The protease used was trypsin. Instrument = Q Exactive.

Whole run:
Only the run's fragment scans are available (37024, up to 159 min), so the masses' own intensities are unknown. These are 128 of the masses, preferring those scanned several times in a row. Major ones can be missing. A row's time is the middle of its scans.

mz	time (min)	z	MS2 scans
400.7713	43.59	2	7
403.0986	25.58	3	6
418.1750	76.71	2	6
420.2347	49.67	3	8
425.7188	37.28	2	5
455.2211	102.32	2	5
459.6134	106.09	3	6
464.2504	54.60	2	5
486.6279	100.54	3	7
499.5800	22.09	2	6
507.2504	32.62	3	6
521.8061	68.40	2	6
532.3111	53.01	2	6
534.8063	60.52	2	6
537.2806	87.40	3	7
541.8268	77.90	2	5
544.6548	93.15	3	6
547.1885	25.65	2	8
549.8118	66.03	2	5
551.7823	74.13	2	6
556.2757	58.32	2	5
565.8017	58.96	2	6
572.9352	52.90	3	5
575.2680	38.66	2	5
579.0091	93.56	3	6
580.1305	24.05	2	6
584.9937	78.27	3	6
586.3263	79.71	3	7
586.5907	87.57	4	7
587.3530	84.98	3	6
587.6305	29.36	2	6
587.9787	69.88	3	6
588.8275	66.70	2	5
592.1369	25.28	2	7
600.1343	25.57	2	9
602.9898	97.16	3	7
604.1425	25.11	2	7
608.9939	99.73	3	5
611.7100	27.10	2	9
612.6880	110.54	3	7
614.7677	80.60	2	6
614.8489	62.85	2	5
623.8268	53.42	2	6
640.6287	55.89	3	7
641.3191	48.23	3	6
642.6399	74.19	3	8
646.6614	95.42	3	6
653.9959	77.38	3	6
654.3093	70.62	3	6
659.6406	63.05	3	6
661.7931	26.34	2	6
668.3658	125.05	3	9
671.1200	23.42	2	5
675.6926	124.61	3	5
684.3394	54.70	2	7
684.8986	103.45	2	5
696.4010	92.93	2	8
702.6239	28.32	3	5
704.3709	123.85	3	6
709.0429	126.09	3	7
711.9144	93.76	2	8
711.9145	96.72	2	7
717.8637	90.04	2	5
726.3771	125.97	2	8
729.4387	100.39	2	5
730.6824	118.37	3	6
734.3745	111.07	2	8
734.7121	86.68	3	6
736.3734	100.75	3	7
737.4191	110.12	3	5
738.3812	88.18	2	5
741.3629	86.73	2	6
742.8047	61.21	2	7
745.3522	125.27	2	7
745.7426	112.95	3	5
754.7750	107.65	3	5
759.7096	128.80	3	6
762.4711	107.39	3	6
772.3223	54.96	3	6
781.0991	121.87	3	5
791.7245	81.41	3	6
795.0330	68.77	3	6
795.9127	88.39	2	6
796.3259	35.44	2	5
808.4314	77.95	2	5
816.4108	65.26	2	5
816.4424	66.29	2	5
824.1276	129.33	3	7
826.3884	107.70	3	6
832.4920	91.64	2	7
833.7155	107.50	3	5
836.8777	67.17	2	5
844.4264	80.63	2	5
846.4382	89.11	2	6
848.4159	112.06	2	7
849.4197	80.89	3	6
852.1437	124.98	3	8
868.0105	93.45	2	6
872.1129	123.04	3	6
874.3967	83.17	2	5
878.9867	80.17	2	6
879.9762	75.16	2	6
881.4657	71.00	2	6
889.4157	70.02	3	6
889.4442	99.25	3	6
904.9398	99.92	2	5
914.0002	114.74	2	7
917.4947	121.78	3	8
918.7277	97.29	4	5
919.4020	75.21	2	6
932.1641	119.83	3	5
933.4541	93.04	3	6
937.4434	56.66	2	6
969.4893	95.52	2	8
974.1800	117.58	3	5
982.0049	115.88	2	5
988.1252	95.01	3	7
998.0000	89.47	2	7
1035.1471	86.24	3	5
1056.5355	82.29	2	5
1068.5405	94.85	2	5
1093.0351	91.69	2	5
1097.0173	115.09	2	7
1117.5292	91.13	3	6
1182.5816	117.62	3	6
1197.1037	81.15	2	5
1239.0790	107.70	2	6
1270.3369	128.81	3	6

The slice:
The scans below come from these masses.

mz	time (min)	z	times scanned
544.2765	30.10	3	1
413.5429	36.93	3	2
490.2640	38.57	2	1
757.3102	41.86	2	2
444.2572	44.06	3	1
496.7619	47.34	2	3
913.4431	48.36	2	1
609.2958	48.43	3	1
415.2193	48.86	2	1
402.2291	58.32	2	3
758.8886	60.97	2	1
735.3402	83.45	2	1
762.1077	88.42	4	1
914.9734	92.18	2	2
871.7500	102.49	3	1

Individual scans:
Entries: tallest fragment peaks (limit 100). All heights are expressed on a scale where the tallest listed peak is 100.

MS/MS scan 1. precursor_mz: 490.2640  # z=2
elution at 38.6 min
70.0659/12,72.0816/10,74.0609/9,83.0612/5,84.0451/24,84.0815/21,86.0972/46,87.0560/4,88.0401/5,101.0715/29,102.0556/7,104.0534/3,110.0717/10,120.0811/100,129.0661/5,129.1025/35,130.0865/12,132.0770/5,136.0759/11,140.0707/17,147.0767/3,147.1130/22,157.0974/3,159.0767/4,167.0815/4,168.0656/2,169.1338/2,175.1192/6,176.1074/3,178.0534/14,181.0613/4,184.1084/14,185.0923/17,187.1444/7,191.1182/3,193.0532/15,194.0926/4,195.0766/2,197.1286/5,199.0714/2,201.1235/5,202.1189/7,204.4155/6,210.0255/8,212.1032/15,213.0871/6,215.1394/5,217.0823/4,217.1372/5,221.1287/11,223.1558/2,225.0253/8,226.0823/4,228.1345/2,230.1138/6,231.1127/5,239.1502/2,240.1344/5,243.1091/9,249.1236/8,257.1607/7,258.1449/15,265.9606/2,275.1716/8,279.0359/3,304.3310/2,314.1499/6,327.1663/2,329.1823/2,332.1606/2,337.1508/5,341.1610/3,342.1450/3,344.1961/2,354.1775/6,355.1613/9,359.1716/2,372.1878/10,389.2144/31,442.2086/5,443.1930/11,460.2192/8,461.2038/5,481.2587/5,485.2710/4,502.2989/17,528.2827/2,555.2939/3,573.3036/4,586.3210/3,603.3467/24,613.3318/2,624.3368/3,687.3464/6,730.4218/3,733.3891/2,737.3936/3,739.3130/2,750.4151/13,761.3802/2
Possible identities:
1. QTFTINQK, 99%
Peak assignments: 74.0609: immonium T, 84.0451: immonium Q-17, 84.0815: immonium K-17, 86.0972: immonium L/I, 87.0560: immonium N, 101.0715: a_1, 120.0811: immonium F, 129.1025: y_1-18, 130.0865: y_1-17, 147.1130: y_1, 187.1444: internal TI-28, 197.1286: internal TI-18, 202.1189: a_2, 212.1032: b_2-18, 213.0871: b_2-17, 215.1394: internal TI, 221.1287: internal TF-28, 228.1345: internal IN, 230.1138: b_2, 231.1127: internal TF-18, 243.1091: internal NQ, 249.1236: internal TF, 257.1607: y_2-18, 258.1449: y_2-17, 275.1716: y_2, 329.1823: internal TIN, 359.1716: b_3-18, 372.1878: y_3-17, 389.2144: y_3, 460.2192: b_4-18, 461.2038: b_4-17, 481.2587: p-18^2+, 485.2710: y_4-17, 502.2989: y_4, 573.3036: b_5-18, 586.3210: y_5-17, 603.3467: y_5, 687.3464: b_6-18, 733.3891: y_6-17, 750.4151: y_6

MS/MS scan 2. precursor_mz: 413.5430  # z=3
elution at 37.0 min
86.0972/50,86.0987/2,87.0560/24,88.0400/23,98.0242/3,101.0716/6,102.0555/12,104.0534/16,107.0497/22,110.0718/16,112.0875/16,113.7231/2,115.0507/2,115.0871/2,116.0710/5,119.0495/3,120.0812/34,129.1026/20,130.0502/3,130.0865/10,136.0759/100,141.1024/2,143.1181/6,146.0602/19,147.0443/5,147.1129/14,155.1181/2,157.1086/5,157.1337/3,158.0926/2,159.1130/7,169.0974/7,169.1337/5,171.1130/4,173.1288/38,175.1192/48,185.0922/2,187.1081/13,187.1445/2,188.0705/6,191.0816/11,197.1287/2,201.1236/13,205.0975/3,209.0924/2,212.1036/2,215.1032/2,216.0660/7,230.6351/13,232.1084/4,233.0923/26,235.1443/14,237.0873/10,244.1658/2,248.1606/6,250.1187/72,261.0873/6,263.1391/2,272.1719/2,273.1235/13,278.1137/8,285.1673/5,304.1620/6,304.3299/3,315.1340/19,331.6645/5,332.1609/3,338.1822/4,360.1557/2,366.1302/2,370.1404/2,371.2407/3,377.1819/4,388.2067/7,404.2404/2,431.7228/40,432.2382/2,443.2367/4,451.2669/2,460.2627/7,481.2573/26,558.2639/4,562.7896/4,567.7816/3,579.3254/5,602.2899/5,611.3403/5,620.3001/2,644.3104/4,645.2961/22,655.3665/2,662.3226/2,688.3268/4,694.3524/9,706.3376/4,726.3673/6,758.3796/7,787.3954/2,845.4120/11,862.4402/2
Possible identities:
1. NYVSLSDRER, 99%
Peak assignments: 86.0972: immonium L/I, 87.0560: a_1, 88.0400: immonium D, 102.0555: immonium E, 112.0875: immonium R-17, 136.0759: immonium Y, 157.1086: y_1-18, 158.0926: y_1-17, 159.1130: internal VS-28, 169.0974: internal VS-18, 173.1288: internal SL-28, 175.1192: y_1, 187.1081: internal VS, 201.1236: internal SL, 230.6351: y_3^2+, 235.1443: internal YV-28, 250.1187: a_2, 261.0873: b_2-17, 263.1391: internal YV, 278.1137: b_2, 304.1620: y_2, 331.6645: y_5^2+, 360.1557: b_3-17, 377.1819: b_3, 388.2067: y_6^2+, 431.7228: y_7^2+, 443.2367: y_3-17, 460.2627: y_3, 481.2573: y_8^2+, 558.2639: y_4-17, 562.7896: y_9^2+, 644.3104: y_5-18, 645.2961: y_5-17, 662.3226: y_5, 758.3796: y_6-17, 845.4120: y_7-17, 862.4402: y_7

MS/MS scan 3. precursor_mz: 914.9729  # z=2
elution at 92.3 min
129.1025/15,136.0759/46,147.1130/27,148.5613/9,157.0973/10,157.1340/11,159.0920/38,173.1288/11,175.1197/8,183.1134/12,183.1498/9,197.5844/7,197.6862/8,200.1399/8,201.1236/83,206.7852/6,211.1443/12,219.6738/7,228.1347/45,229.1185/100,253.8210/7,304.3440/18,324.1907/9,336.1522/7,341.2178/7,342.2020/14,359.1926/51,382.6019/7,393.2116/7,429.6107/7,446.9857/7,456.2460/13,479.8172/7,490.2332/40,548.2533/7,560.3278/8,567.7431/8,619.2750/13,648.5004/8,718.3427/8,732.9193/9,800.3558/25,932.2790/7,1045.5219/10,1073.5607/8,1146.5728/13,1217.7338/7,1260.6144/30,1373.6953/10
Possible identities:
1. DLLNLNTDVIVEMPDK, 99%
Peak assignments: 129.1025: y_1-18, 147.1130: y_1, 200.1399: internal LN-28, 201.1236: a_2, 228.1347: internal LN, 229.1185: b_2, 324.1907: b_3-18, 341.2178: internal LLN, 342.2020: b_3, 359.1926: y_3, 456.2460: b_4, 490.2332: y_4, 619.2750: y_5, 718.3427: y_6, 1045.5219: y_9, 1146.5728: y_10, 1260.6144: y_11, 1373.6953: y_12

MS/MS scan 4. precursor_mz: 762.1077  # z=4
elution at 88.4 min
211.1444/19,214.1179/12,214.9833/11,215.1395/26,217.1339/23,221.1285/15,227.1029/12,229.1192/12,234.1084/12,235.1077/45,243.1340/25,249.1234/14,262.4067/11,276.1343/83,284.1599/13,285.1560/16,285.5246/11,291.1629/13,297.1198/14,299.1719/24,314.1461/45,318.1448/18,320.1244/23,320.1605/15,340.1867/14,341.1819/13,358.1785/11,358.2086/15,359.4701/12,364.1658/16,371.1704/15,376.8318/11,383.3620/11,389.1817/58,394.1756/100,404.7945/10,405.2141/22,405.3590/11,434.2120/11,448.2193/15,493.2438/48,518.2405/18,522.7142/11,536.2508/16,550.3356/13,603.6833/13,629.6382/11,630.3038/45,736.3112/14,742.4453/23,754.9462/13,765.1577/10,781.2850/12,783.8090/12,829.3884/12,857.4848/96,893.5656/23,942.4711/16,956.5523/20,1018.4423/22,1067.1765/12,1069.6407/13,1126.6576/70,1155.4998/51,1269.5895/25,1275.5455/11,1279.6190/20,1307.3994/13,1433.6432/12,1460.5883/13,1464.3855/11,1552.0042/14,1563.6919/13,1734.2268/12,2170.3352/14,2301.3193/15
Possible identities:
1. FSFTAFQIENAQVMYLHC[Carbamidomethyl]EVHVC[Carbamidomethyl]SK, 90%
Peak assignments: 235.1077: b_2, 299.1719: internal AQV, 314.1461: internal NAQ, 320.1605: internal FTA, 364.1658: b_3-18, 394.1756: y_3, 448.2193: internal TAFQ, 493.2438: y_4, 536.2508: b_5-18, 630.3038: y_5, 829.3884: b_7, 942.4711: b_8, 1018.4423: y_8, 1155.4998: y_9

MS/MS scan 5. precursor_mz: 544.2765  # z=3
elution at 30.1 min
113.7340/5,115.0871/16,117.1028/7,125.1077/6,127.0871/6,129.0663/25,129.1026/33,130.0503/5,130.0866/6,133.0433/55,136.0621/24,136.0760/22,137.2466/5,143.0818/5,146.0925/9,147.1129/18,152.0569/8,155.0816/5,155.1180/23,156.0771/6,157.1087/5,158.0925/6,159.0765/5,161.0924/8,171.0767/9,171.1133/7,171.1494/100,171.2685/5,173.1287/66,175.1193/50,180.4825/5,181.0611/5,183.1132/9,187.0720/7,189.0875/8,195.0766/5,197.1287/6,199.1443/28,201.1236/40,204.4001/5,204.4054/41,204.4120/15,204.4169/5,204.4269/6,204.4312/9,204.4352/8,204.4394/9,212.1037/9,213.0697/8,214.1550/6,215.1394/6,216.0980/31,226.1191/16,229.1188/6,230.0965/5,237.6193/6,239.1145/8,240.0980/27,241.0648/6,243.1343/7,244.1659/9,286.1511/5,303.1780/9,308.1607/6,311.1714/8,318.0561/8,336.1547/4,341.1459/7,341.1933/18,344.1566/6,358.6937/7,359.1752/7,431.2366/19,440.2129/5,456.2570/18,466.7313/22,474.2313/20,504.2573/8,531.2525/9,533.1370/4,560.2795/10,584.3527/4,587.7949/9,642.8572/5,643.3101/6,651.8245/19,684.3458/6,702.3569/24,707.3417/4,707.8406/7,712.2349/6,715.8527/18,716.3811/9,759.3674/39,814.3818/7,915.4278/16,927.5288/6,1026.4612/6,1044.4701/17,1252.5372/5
Possible identities:
1. LSQQLETDREQQR, 99%
Peak assignments: 157.1087: y_1-18, 158.0925: y_1-17, 173.1287: a_2, 175.1193: y_1, 183.1132: b_2-18, 201.1236: b_2, 286.1511: y_2-17, 303.1780: y_2, 311.1714: b_3-18, 344.1566: internal SQQ, 358.6937: y_5^2+, 431.2366: y_3, 440.2129: b_4-17, 466.7313: y_7^2+, 531.2525: y_8^2+, 560.2795: y_4, 587.7949: y_9^2+, 643.3101: y_10-17^2+, 651.8245: y_10^2+, 707.3417: y_11-17^2+, 707.8406: y_11-17^2+ iso1, 715.8527: y_11^2+, 716.3811: y_5, 759.3674: y_12^2+, 814.3818: y_6-17, 1044.4701: y_8-17

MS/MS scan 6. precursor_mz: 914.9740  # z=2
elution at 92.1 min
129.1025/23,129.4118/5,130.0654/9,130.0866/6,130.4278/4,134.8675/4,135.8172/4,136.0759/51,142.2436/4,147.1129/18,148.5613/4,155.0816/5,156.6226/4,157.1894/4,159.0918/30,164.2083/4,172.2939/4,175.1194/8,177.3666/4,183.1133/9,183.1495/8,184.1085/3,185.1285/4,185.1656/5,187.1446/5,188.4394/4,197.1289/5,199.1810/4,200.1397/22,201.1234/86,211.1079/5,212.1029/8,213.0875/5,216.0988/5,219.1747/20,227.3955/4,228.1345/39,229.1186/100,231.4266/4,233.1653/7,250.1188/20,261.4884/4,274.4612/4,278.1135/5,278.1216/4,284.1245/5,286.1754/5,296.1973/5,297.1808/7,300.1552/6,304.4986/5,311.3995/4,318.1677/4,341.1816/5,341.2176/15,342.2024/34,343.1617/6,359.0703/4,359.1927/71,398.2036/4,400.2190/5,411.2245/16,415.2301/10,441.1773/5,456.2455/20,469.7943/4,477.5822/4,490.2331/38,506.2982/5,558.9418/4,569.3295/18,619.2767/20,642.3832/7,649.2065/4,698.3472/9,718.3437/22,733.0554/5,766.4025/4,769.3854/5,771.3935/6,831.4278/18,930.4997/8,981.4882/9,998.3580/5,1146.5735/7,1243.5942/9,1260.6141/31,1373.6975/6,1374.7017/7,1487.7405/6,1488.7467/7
Same precursor as scan 3 and at about the same time. Recurring here: scan 3's y_1, y_3, y_4, y_5, y_6, y_10, y_11 and y_12.
Possible identities:
1. DLLNLNTDVIVEMPDK, 99%
Peak assignments: 129.1025: y_1-18, 130.0866: y_1-17, 147.1129: y_1, 200.1397: internal LN-28, 201.1234: a_2, 211.1079: b_2-18, 213.0875: internal PD, 216.0988: internal NT, 228.1345: internal LN, 229.1186: b_2, 341.1816: y_3-18, 341.2176: internal LLN, 342.2024: b_3, 359.1927: y_3, 456.2455: b_4, 490.2331: y_4, 569.3295: b_5, 619.2767: y_5, 718.3437: y_6, 766.4025: b_7-18, 831.4278: y_7, 930.4997: y_8, 981.4882: b_9-17, 1146.5735: y_10, 1243.5942: y_11-17, 1260.6141: y_11, 1373.6975: y_12, 1374.7017: y_12 iso1, 1487.7405: y_13, 1488.7467: y_13 iso1

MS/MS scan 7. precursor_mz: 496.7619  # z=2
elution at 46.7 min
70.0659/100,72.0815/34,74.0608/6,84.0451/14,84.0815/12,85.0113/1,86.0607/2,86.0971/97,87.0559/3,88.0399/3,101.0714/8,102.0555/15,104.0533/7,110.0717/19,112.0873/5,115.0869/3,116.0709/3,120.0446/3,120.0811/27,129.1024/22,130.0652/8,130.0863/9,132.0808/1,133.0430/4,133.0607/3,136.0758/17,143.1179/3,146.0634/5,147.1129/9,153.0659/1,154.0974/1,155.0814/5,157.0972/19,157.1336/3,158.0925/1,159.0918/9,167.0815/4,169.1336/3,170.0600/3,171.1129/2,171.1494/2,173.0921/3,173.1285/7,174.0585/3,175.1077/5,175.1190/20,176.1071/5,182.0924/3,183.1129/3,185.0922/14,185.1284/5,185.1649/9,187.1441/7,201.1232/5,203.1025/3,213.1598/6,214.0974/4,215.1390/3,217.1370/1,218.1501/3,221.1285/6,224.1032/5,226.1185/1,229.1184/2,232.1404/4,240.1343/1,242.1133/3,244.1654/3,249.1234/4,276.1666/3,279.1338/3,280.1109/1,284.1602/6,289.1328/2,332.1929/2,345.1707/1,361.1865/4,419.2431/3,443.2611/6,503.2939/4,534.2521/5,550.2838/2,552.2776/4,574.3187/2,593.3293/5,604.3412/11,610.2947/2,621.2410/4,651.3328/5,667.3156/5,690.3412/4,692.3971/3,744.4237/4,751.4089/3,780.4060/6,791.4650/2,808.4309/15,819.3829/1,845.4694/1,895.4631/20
Possible identities:
1. PSGFTINTR, 99%
Peak assignments: 70.0659: immonium P, 74.0608: immonium T, 86.0971: immonium L/I, 87.0559: immonium N, 112.0873: immonium R-17, 120.0811: immonium F, 157.0972: a_2, 158.0925: y_1-17, 167.0815: b_2-18, 175.1190: y_1, 185.0922: b_2, 187.1441: internal TI-28, 215.1390: internal TI, 221.1285: internal FT-28, 224.1032: b_3-18, 242.1133: b_3, 249.1234: internal FT, 276.1666: y_2, 503.2939: y_4, 604.3412: y_5, 751.4089: y_6, 808.4309: y_7, 895.4631: y_8

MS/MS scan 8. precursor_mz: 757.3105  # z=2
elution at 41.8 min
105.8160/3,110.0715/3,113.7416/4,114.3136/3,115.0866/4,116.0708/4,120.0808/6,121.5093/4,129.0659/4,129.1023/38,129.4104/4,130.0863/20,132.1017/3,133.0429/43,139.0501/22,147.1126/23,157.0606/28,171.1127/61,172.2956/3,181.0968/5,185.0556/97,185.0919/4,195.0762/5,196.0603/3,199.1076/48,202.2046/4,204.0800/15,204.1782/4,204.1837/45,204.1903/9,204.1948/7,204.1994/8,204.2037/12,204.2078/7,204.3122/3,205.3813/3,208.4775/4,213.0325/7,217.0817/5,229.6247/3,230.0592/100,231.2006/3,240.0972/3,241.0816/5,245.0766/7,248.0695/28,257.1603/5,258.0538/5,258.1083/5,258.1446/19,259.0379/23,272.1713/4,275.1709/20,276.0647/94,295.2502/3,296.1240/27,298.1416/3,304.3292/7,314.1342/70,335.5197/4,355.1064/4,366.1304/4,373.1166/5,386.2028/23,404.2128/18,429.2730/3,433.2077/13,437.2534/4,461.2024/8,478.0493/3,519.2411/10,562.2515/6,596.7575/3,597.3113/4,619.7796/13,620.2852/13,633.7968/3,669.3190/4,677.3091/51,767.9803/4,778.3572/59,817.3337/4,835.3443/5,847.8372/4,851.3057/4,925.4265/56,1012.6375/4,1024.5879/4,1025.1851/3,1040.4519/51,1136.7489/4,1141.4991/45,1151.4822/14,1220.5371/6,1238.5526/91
Possible identities:
1. C[Carbamidomethyl]DPTDFTGTDEQK, 99%
Peak assignments: 120.0808: immonium F, 129.1023: y_1-18, 130.0863: y_1-17, 133.0429: a_1, 147.1126: y_1, 171.1127: internal PT-28, 181.0968: internal PT-18, 199.1076: internal PT, 217.0817: internal TD, 240.0972: internal EQ-18, 245.0766: internal DE, 248.0695: a_2, 257.1603: y_2-18, 258.0538: b_2-18, 258.1083: internal EQ, 258.1446: y_2-17, 275.1709: y_2, 276.0647: b_2, 296.1240: internal DPT-18, 314.1342: internal DPT, 355.1064: b_3-18, 373.1166: b_3, 386.2028: y_3-18, 404.2128: y_3, 461.2024: internal PTDF, 519.2411: y_4, 562.2515: y_10-18^2+, 619.7796: y_11^2+, 620.2852: y_5, 677.3091: y_6, 778.3572: y_7, 925.4265: y_8, 1040.4519: y_9, 1141.4991: y_10, 1220.5371: y_11-18, 1238.5526: y_11

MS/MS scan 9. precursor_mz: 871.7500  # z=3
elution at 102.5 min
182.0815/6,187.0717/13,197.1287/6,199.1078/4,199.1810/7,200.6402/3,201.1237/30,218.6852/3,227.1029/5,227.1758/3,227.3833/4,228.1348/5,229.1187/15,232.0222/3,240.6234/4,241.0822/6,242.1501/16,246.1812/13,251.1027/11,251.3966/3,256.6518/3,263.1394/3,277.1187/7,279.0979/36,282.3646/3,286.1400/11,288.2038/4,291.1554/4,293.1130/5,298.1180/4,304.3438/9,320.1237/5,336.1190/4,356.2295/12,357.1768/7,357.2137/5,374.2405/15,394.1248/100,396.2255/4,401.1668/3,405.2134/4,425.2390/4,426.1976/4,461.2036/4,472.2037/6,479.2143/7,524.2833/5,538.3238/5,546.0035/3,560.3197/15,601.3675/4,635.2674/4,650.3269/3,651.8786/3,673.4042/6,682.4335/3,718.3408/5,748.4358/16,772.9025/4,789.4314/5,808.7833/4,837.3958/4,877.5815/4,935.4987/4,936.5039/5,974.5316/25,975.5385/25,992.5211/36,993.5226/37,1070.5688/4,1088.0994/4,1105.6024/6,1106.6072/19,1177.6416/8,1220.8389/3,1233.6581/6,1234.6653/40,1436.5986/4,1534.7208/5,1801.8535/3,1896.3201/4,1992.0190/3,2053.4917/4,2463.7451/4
Possible identities: none found
Several fragments fit a peptide of similar m/z: YDDIGALGFDLWQVK, charge 2, m/z 870.44; its peaks: 246.1812: y_2, 279.0979: b_2, 374.2405: y_3, 394.1248: b_3, 560.3197: y_4, 635.2674: b_6, 673.4042: y_5, 935.4987: y_7, 992.5211: y_8, 1105.6024: y_9, 1233.6581: y_11

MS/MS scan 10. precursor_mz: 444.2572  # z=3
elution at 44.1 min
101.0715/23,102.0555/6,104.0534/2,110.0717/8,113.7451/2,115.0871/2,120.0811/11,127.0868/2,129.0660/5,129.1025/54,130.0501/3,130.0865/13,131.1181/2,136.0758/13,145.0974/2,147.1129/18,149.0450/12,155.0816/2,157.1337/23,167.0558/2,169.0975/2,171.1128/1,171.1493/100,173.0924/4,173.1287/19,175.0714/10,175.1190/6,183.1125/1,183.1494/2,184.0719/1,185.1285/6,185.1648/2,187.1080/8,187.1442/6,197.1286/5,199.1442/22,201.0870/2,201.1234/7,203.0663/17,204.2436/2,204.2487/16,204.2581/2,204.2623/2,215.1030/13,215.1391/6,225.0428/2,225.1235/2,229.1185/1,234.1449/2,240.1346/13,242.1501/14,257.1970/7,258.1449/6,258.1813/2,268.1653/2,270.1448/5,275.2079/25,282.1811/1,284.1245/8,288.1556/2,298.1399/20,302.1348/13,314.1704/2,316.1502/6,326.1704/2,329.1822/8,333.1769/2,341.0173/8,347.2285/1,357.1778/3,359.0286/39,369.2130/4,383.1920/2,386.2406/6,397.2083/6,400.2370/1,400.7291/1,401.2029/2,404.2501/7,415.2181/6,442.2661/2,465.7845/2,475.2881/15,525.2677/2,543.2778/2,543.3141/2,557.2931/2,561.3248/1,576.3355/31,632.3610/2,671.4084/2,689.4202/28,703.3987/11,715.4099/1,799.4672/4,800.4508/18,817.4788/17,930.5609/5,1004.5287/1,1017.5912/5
Possible identities:
1. VVDSLQLTAEKK, 99%
Peak assignments: 101.0715: immonium Q, 102.0555: immonium E, 129.1025: y_1-18, 130.0865: y_1-17, 147.1129: y_1, 171.1493: a_2, 199.1442: b_2, 257.1970: y_2-18, 258.1813: y_2-17, 275.2079: y_2, 284.1245: internal VDS-18, 298.1399: internal DSL-18, 302.1348: internal VDS, 314.1704: b_3, 316.1502: internal DSL, 329.1822: internal SLQ, 383.1920: b_4-18, 386.2406: y_3-18, 400.2370: y_7-18^2+, 400.7291: y_7-17^2+, 401.2029: b_4, 404.2501: y_3, 415.2181: internal VDSL, 442.2661: internal SLQL, 465.7845: y_8^2+, 475.2881: y_4, 576.3355: y_5, 671.4084: y_6-18, 689.4202: y_6, 799.4672: y_7-18, 800.4508: y_7-17, 817.4788: y_7, 930.5609: y_8, 1017.5912: y_9

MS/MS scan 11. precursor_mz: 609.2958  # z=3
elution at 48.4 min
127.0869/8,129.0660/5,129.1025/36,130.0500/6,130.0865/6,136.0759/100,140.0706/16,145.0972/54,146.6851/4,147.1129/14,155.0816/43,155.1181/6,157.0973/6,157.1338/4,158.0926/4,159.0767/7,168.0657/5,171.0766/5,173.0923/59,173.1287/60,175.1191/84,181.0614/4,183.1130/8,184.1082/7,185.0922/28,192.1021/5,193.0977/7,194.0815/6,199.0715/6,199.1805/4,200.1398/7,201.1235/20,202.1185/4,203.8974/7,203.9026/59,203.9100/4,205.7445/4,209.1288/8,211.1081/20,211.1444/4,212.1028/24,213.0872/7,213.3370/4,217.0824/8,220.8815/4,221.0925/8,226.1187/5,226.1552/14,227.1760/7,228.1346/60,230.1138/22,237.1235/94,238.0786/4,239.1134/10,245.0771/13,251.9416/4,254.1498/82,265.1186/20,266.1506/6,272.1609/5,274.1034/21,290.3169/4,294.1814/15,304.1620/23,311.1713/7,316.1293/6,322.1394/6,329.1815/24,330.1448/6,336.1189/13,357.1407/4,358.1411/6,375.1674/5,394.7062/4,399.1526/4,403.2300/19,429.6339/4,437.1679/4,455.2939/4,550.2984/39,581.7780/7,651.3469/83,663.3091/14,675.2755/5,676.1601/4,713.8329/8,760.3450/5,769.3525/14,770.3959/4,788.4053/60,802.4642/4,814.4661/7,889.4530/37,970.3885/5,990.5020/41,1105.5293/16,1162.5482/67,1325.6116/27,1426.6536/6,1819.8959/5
Possible identities:
1. ATVQTYGDTTHTFVER, 99%
Peak assignments: 136.0759: immonium Y, 145.0972: a_2, 155.0816: b_2-18, 158.0926: y_1-17, 173.0923: b_2, 173.1287: internal TV-28, 175.1191: y_1, 183.1130: internal TV-18, 193.0977: internal YG-28, 199.0715: internal DT-18, 200.1398: internal VQ-28, 201.1235: internal TV, 202.1185: y_3^2+, 212.1028: internal QT-18, 217.0824: internal DT, 221.0925: internal YG, 228.1346: internal VQ, 230.1138: internal QT, 237.1235: internal TY-28, 239.1134: internal TH, 254.1498: b_3-18, 265.1186: internal TY, 272.1609: b_3, 274.1034: internal GDT, 304.1620: y_2, 311.1713: internal TVQ-18, 322.1394: internal TYG, 329.1815: internal TVQ, 336.1189: internal YGD, 394.7062: y_6^2+, 403.2300: y_3, 437.1679: internal TYGD, 550.2984: y_4, 581.7780: y_10^2+, 651.3469: y_5, 663.3091: y_11^2+, 713.8329: y_12^2+, 769.3525: y_13-17^2+, 770.3959: y_6-18, 788.4053: y_6, 889.4530: y_7, 990.5020: y_8, 1105.5293: y_9, 1162.5482: y_10, 1325.6116: y_11, 1426.6536: y_12

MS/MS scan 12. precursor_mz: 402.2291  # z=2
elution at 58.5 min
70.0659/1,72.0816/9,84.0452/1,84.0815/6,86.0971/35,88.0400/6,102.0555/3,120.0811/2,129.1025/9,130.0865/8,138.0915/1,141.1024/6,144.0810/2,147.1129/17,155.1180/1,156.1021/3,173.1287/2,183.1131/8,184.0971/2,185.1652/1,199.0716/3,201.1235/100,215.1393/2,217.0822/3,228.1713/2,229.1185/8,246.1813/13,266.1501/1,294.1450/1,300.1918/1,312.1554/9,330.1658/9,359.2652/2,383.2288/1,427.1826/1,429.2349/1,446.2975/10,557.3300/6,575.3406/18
Possible identities:
1. DLESLVK, 85%
2. DLESIVK, 5%
Peak assignments, assuming the first: 72.0816: immonium V, 84.0452: immonium E-18, 84.0815: immonium K-17, 86.0971: immonium L/I, 88.0400: a_1, 102.0555: immonium E, 129.1025: y_1-18, 130.0865: y_1-17, 147.1129: y_1, 199.0716: internal ES-18, 201.1235: a_2, 215.1393: y_4-17^2+, 217.0822: internal ES, 228.1713: y_2-18, 229.1185: b_2, 246.1813: y_2, 300.1918: internal SLV, 330.1658: a_3, 359.2652: y_3, 427.1826: b_4-18, 429.2349: internal ESLV, 446.2975: y_4, 557.3300: y_5-18, 575.3406: y_5

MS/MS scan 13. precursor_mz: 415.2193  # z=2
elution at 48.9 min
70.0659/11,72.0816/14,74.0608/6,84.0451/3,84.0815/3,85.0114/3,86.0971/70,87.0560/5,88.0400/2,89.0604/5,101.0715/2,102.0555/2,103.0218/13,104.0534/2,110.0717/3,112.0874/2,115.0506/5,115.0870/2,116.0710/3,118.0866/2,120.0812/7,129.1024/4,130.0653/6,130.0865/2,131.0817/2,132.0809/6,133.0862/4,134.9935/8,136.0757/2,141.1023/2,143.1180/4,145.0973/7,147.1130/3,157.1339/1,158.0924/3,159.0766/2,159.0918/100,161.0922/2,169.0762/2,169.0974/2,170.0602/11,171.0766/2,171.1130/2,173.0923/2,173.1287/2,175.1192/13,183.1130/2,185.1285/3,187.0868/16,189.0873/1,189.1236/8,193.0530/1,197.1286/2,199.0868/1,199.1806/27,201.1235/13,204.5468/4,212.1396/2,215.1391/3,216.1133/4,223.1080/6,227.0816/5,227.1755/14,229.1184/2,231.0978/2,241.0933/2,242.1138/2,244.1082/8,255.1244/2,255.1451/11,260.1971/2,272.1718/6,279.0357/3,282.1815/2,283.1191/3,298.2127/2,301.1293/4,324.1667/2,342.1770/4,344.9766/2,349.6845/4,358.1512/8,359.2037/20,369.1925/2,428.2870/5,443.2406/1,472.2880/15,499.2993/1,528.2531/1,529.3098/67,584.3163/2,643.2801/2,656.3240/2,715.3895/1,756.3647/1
Possible identities:
1. GGWGISPR, 90%
Peak assignments: 70.0659: immonium P, 86.0971: immonium L/I, 87.0560: a_2, 112.0874: immonium R-17, 115.0506: b_2, 143.1180: internal GI-28, 158.0924: y_1-17, 159.0918: immonium W, 171.1130: internal GI, 173.1287: internal IS-28, 175.1192: y_1, 183.1130: internal IS-18, 201.1235: internal IS, 216.1133: internal GW-28, 244.1082: internal GW, 255.1451: y_2-17, 272.1718: y_2, 283.1191: b_3-18, 301.1293: b_3, 342.1770: y_3-17, 349.6845: y_6-17^2+, 358.1512: b_4, 359.2037: y_3, 472.2880: y_4, 529.3098: y_5, 715.3895: y_6

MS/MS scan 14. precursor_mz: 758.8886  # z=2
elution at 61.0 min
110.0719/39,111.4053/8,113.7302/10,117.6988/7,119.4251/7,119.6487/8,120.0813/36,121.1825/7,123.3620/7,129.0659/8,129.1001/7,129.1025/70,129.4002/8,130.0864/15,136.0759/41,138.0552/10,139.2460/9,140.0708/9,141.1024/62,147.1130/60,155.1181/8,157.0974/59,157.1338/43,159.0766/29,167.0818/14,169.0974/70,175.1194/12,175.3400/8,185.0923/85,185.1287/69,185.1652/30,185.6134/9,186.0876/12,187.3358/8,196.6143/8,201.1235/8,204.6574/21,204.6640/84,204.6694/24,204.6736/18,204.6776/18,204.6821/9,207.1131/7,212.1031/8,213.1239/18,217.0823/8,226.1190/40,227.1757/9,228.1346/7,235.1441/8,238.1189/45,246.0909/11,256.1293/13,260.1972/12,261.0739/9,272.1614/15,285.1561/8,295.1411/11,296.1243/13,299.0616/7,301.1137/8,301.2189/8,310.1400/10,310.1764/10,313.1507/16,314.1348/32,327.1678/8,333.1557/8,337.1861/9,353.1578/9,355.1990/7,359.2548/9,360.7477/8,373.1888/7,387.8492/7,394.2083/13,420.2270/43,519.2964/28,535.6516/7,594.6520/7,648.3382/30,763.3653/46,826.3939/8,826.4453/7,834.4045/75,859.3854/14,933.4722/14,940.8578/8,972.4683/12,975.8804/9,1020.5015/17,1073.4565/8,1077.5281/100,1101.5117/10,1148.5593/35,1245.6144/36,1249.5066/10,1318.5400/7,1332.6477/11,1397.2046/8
Possible identities:
1. IASPAGSVADEVC[Carbamidomethyl]IK, 99%
Peak assignments: 129.1025: y_1-18, 130.0864: y_1-17, 147.1130: y_1, 157.1338: a_2, 185.1287: b_2, 226.1190: internal PAG, 238.1189: internal ASP-18, 256.1293: internal ASP, 260.1972: y_2, 272.1614: b_3, 313.1507: internal SPAG, 327.1678: internal ASPA, 373.1888: internal VC[Carbamidomethyl]I, 420.2270: y_3, 519.2964: y_4, 648.3382: y_5, 763.3653: y_6, 834.4045: y_7, 933.4722: y_8, 1020.5015: y_9, 1077.5281: y_10, 1148.5593: y_11, 1245.6144: y_12, 1332.6477: y_13

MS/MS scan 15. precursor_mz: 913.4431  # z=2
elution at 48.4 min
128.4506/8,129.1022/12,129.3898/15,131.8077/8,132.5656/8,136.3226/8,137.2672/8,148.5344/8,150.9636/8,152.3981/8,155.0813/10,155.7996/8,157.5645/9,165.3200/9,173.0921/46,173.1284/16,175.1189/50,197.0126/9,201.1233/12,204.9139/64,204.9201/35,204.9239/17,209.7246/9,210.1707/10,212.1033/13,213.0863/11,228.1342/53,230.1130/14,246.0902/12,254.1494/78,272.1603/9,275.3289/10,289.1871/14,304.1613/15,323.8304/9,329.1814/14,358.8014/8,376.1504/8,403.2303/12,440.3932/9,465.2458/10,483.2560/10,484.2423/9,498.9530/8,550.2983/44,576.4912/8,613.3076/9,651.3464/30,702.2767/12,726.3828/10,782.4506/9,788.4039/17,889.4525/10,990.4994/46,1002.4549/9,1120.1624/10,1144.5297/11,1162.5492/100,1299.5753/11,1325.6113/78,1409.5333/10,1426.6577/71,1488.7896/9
The same neutral mass as scan 11, at another charge and at about the same time. The peaks in common include scan 11's y_4, y_5, y_6, y_7, y_8, y_10, y_11 and y_12.
Possible identities:
1. ATVQTYGDTTHTFVER, 99%
Peak assignments: 155.0813: b_2-18, 173.0921: b_2, 173.1284: internal TV-28, 175.1189: y_1, 201.1233: internal TV, 212.1033: internal QT-18, 228.1342: internal VQ, 230.1130: internal QT, 254.1494: b_3-18, 272.1603: b_3, 304.1613: y_2, 329.1814: internal TVQ, 403.2303: y_3, 483.2560: b_5-18, 484.2423: b_5-17, 550.2983: y_4, 651.3464: y_5, 788.4039: y_6, 889.4525: y_7, 990.4994: y_8, 1144.5297: y_10-18, 1162.5492: y_10, 1325.6113: y_11, 1426.6577: y_12

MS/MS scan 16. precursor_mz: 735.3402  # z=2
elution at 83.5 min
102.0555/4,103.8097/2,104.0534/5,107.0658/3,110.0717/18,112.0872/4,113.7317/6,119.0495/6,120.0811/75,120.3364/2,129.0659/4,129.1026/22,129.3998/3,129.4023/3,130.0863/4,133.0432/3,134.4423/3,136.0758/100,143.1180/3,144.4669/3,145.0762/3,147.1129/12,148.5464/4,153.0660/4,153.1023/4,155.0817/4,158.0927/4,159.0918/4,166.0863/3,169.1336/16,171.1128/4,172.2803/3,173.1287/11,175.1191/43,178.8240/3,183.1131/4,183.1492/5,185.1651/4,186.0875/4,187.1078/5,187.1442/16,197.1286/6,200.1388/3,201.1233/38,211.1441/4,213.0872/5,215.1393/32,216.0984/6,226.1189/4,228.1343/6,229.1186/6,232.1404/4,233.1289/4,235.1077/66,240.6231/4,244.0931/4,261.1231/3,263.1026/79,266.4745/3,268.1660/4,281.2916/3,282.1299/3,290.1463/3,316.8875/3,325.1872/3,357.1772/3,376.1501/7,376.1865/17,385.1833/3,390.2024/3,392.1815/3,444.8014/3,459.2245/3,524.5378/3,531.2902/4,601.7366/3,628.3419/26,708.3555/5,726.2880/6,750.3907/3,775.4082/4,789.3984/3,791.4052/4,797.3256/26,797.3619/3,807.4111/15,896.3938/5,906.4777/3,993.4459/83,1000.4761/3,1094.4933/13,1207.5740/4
Possible identities:
1. DFLTPVAC[Carbamidomethyl]FEDR, 99%
Peak assignments: 102.0555: immonium E, 112.0872: immonium R-17, 120.0811: immonium F, 133.0432: immonium C(cam), 143.1180: internal VA-28, 158.0927: y_1-17, 169.1336: internal PV-28, 171.1128: internal VA, 175.1191: y_1, 187.1442: internal LT-28, 197.1286: internal PV, 215.1393: internal LT, 235.1077: a_2, 263.1026: b_2, 268.1660: internal PVA, 290.1463: y_2, 376.1865: b_3, 459.2245: b_4-18, 726.2880: y_5, 797.3256: y_6, 896.3938: y_7, 993.4459: y_8, 1094.4933: y_9, 1207.5740: y_10

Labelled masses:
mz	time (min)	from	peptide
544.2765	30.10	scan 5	LSQQLETDREQQR
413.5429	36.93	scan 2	NYVSLSDRER
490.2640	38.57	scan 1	QTFTINQK
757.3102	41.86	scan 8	C[Carbamidomethyl]DPTDFTGTDEQK
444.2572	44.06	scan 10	VVDSLQLTAEKK
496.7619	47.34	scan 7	PSGFTINTR
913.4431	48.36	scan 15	ATVQTYGDTTHTFVER
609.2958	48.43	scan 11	ATVQTYGDTTHTFVER
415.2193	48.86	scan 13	GGWGISPR
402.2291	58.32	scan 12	DLESLVK
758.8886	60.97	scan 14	IASPAGSVADEVC[Carbamidomethyl]IK
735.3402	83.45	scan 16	DFLTPVAC[Carbamidomethyl]FEDR
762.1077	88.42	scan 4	FSFTAFQIENAQVMYLHC[Carbamidomethyl]EVHVC[Carbamidomethyl]SK
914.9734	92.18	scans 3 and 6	DLLNLNTDVIVEMPDK
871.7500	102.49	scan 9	unlabelled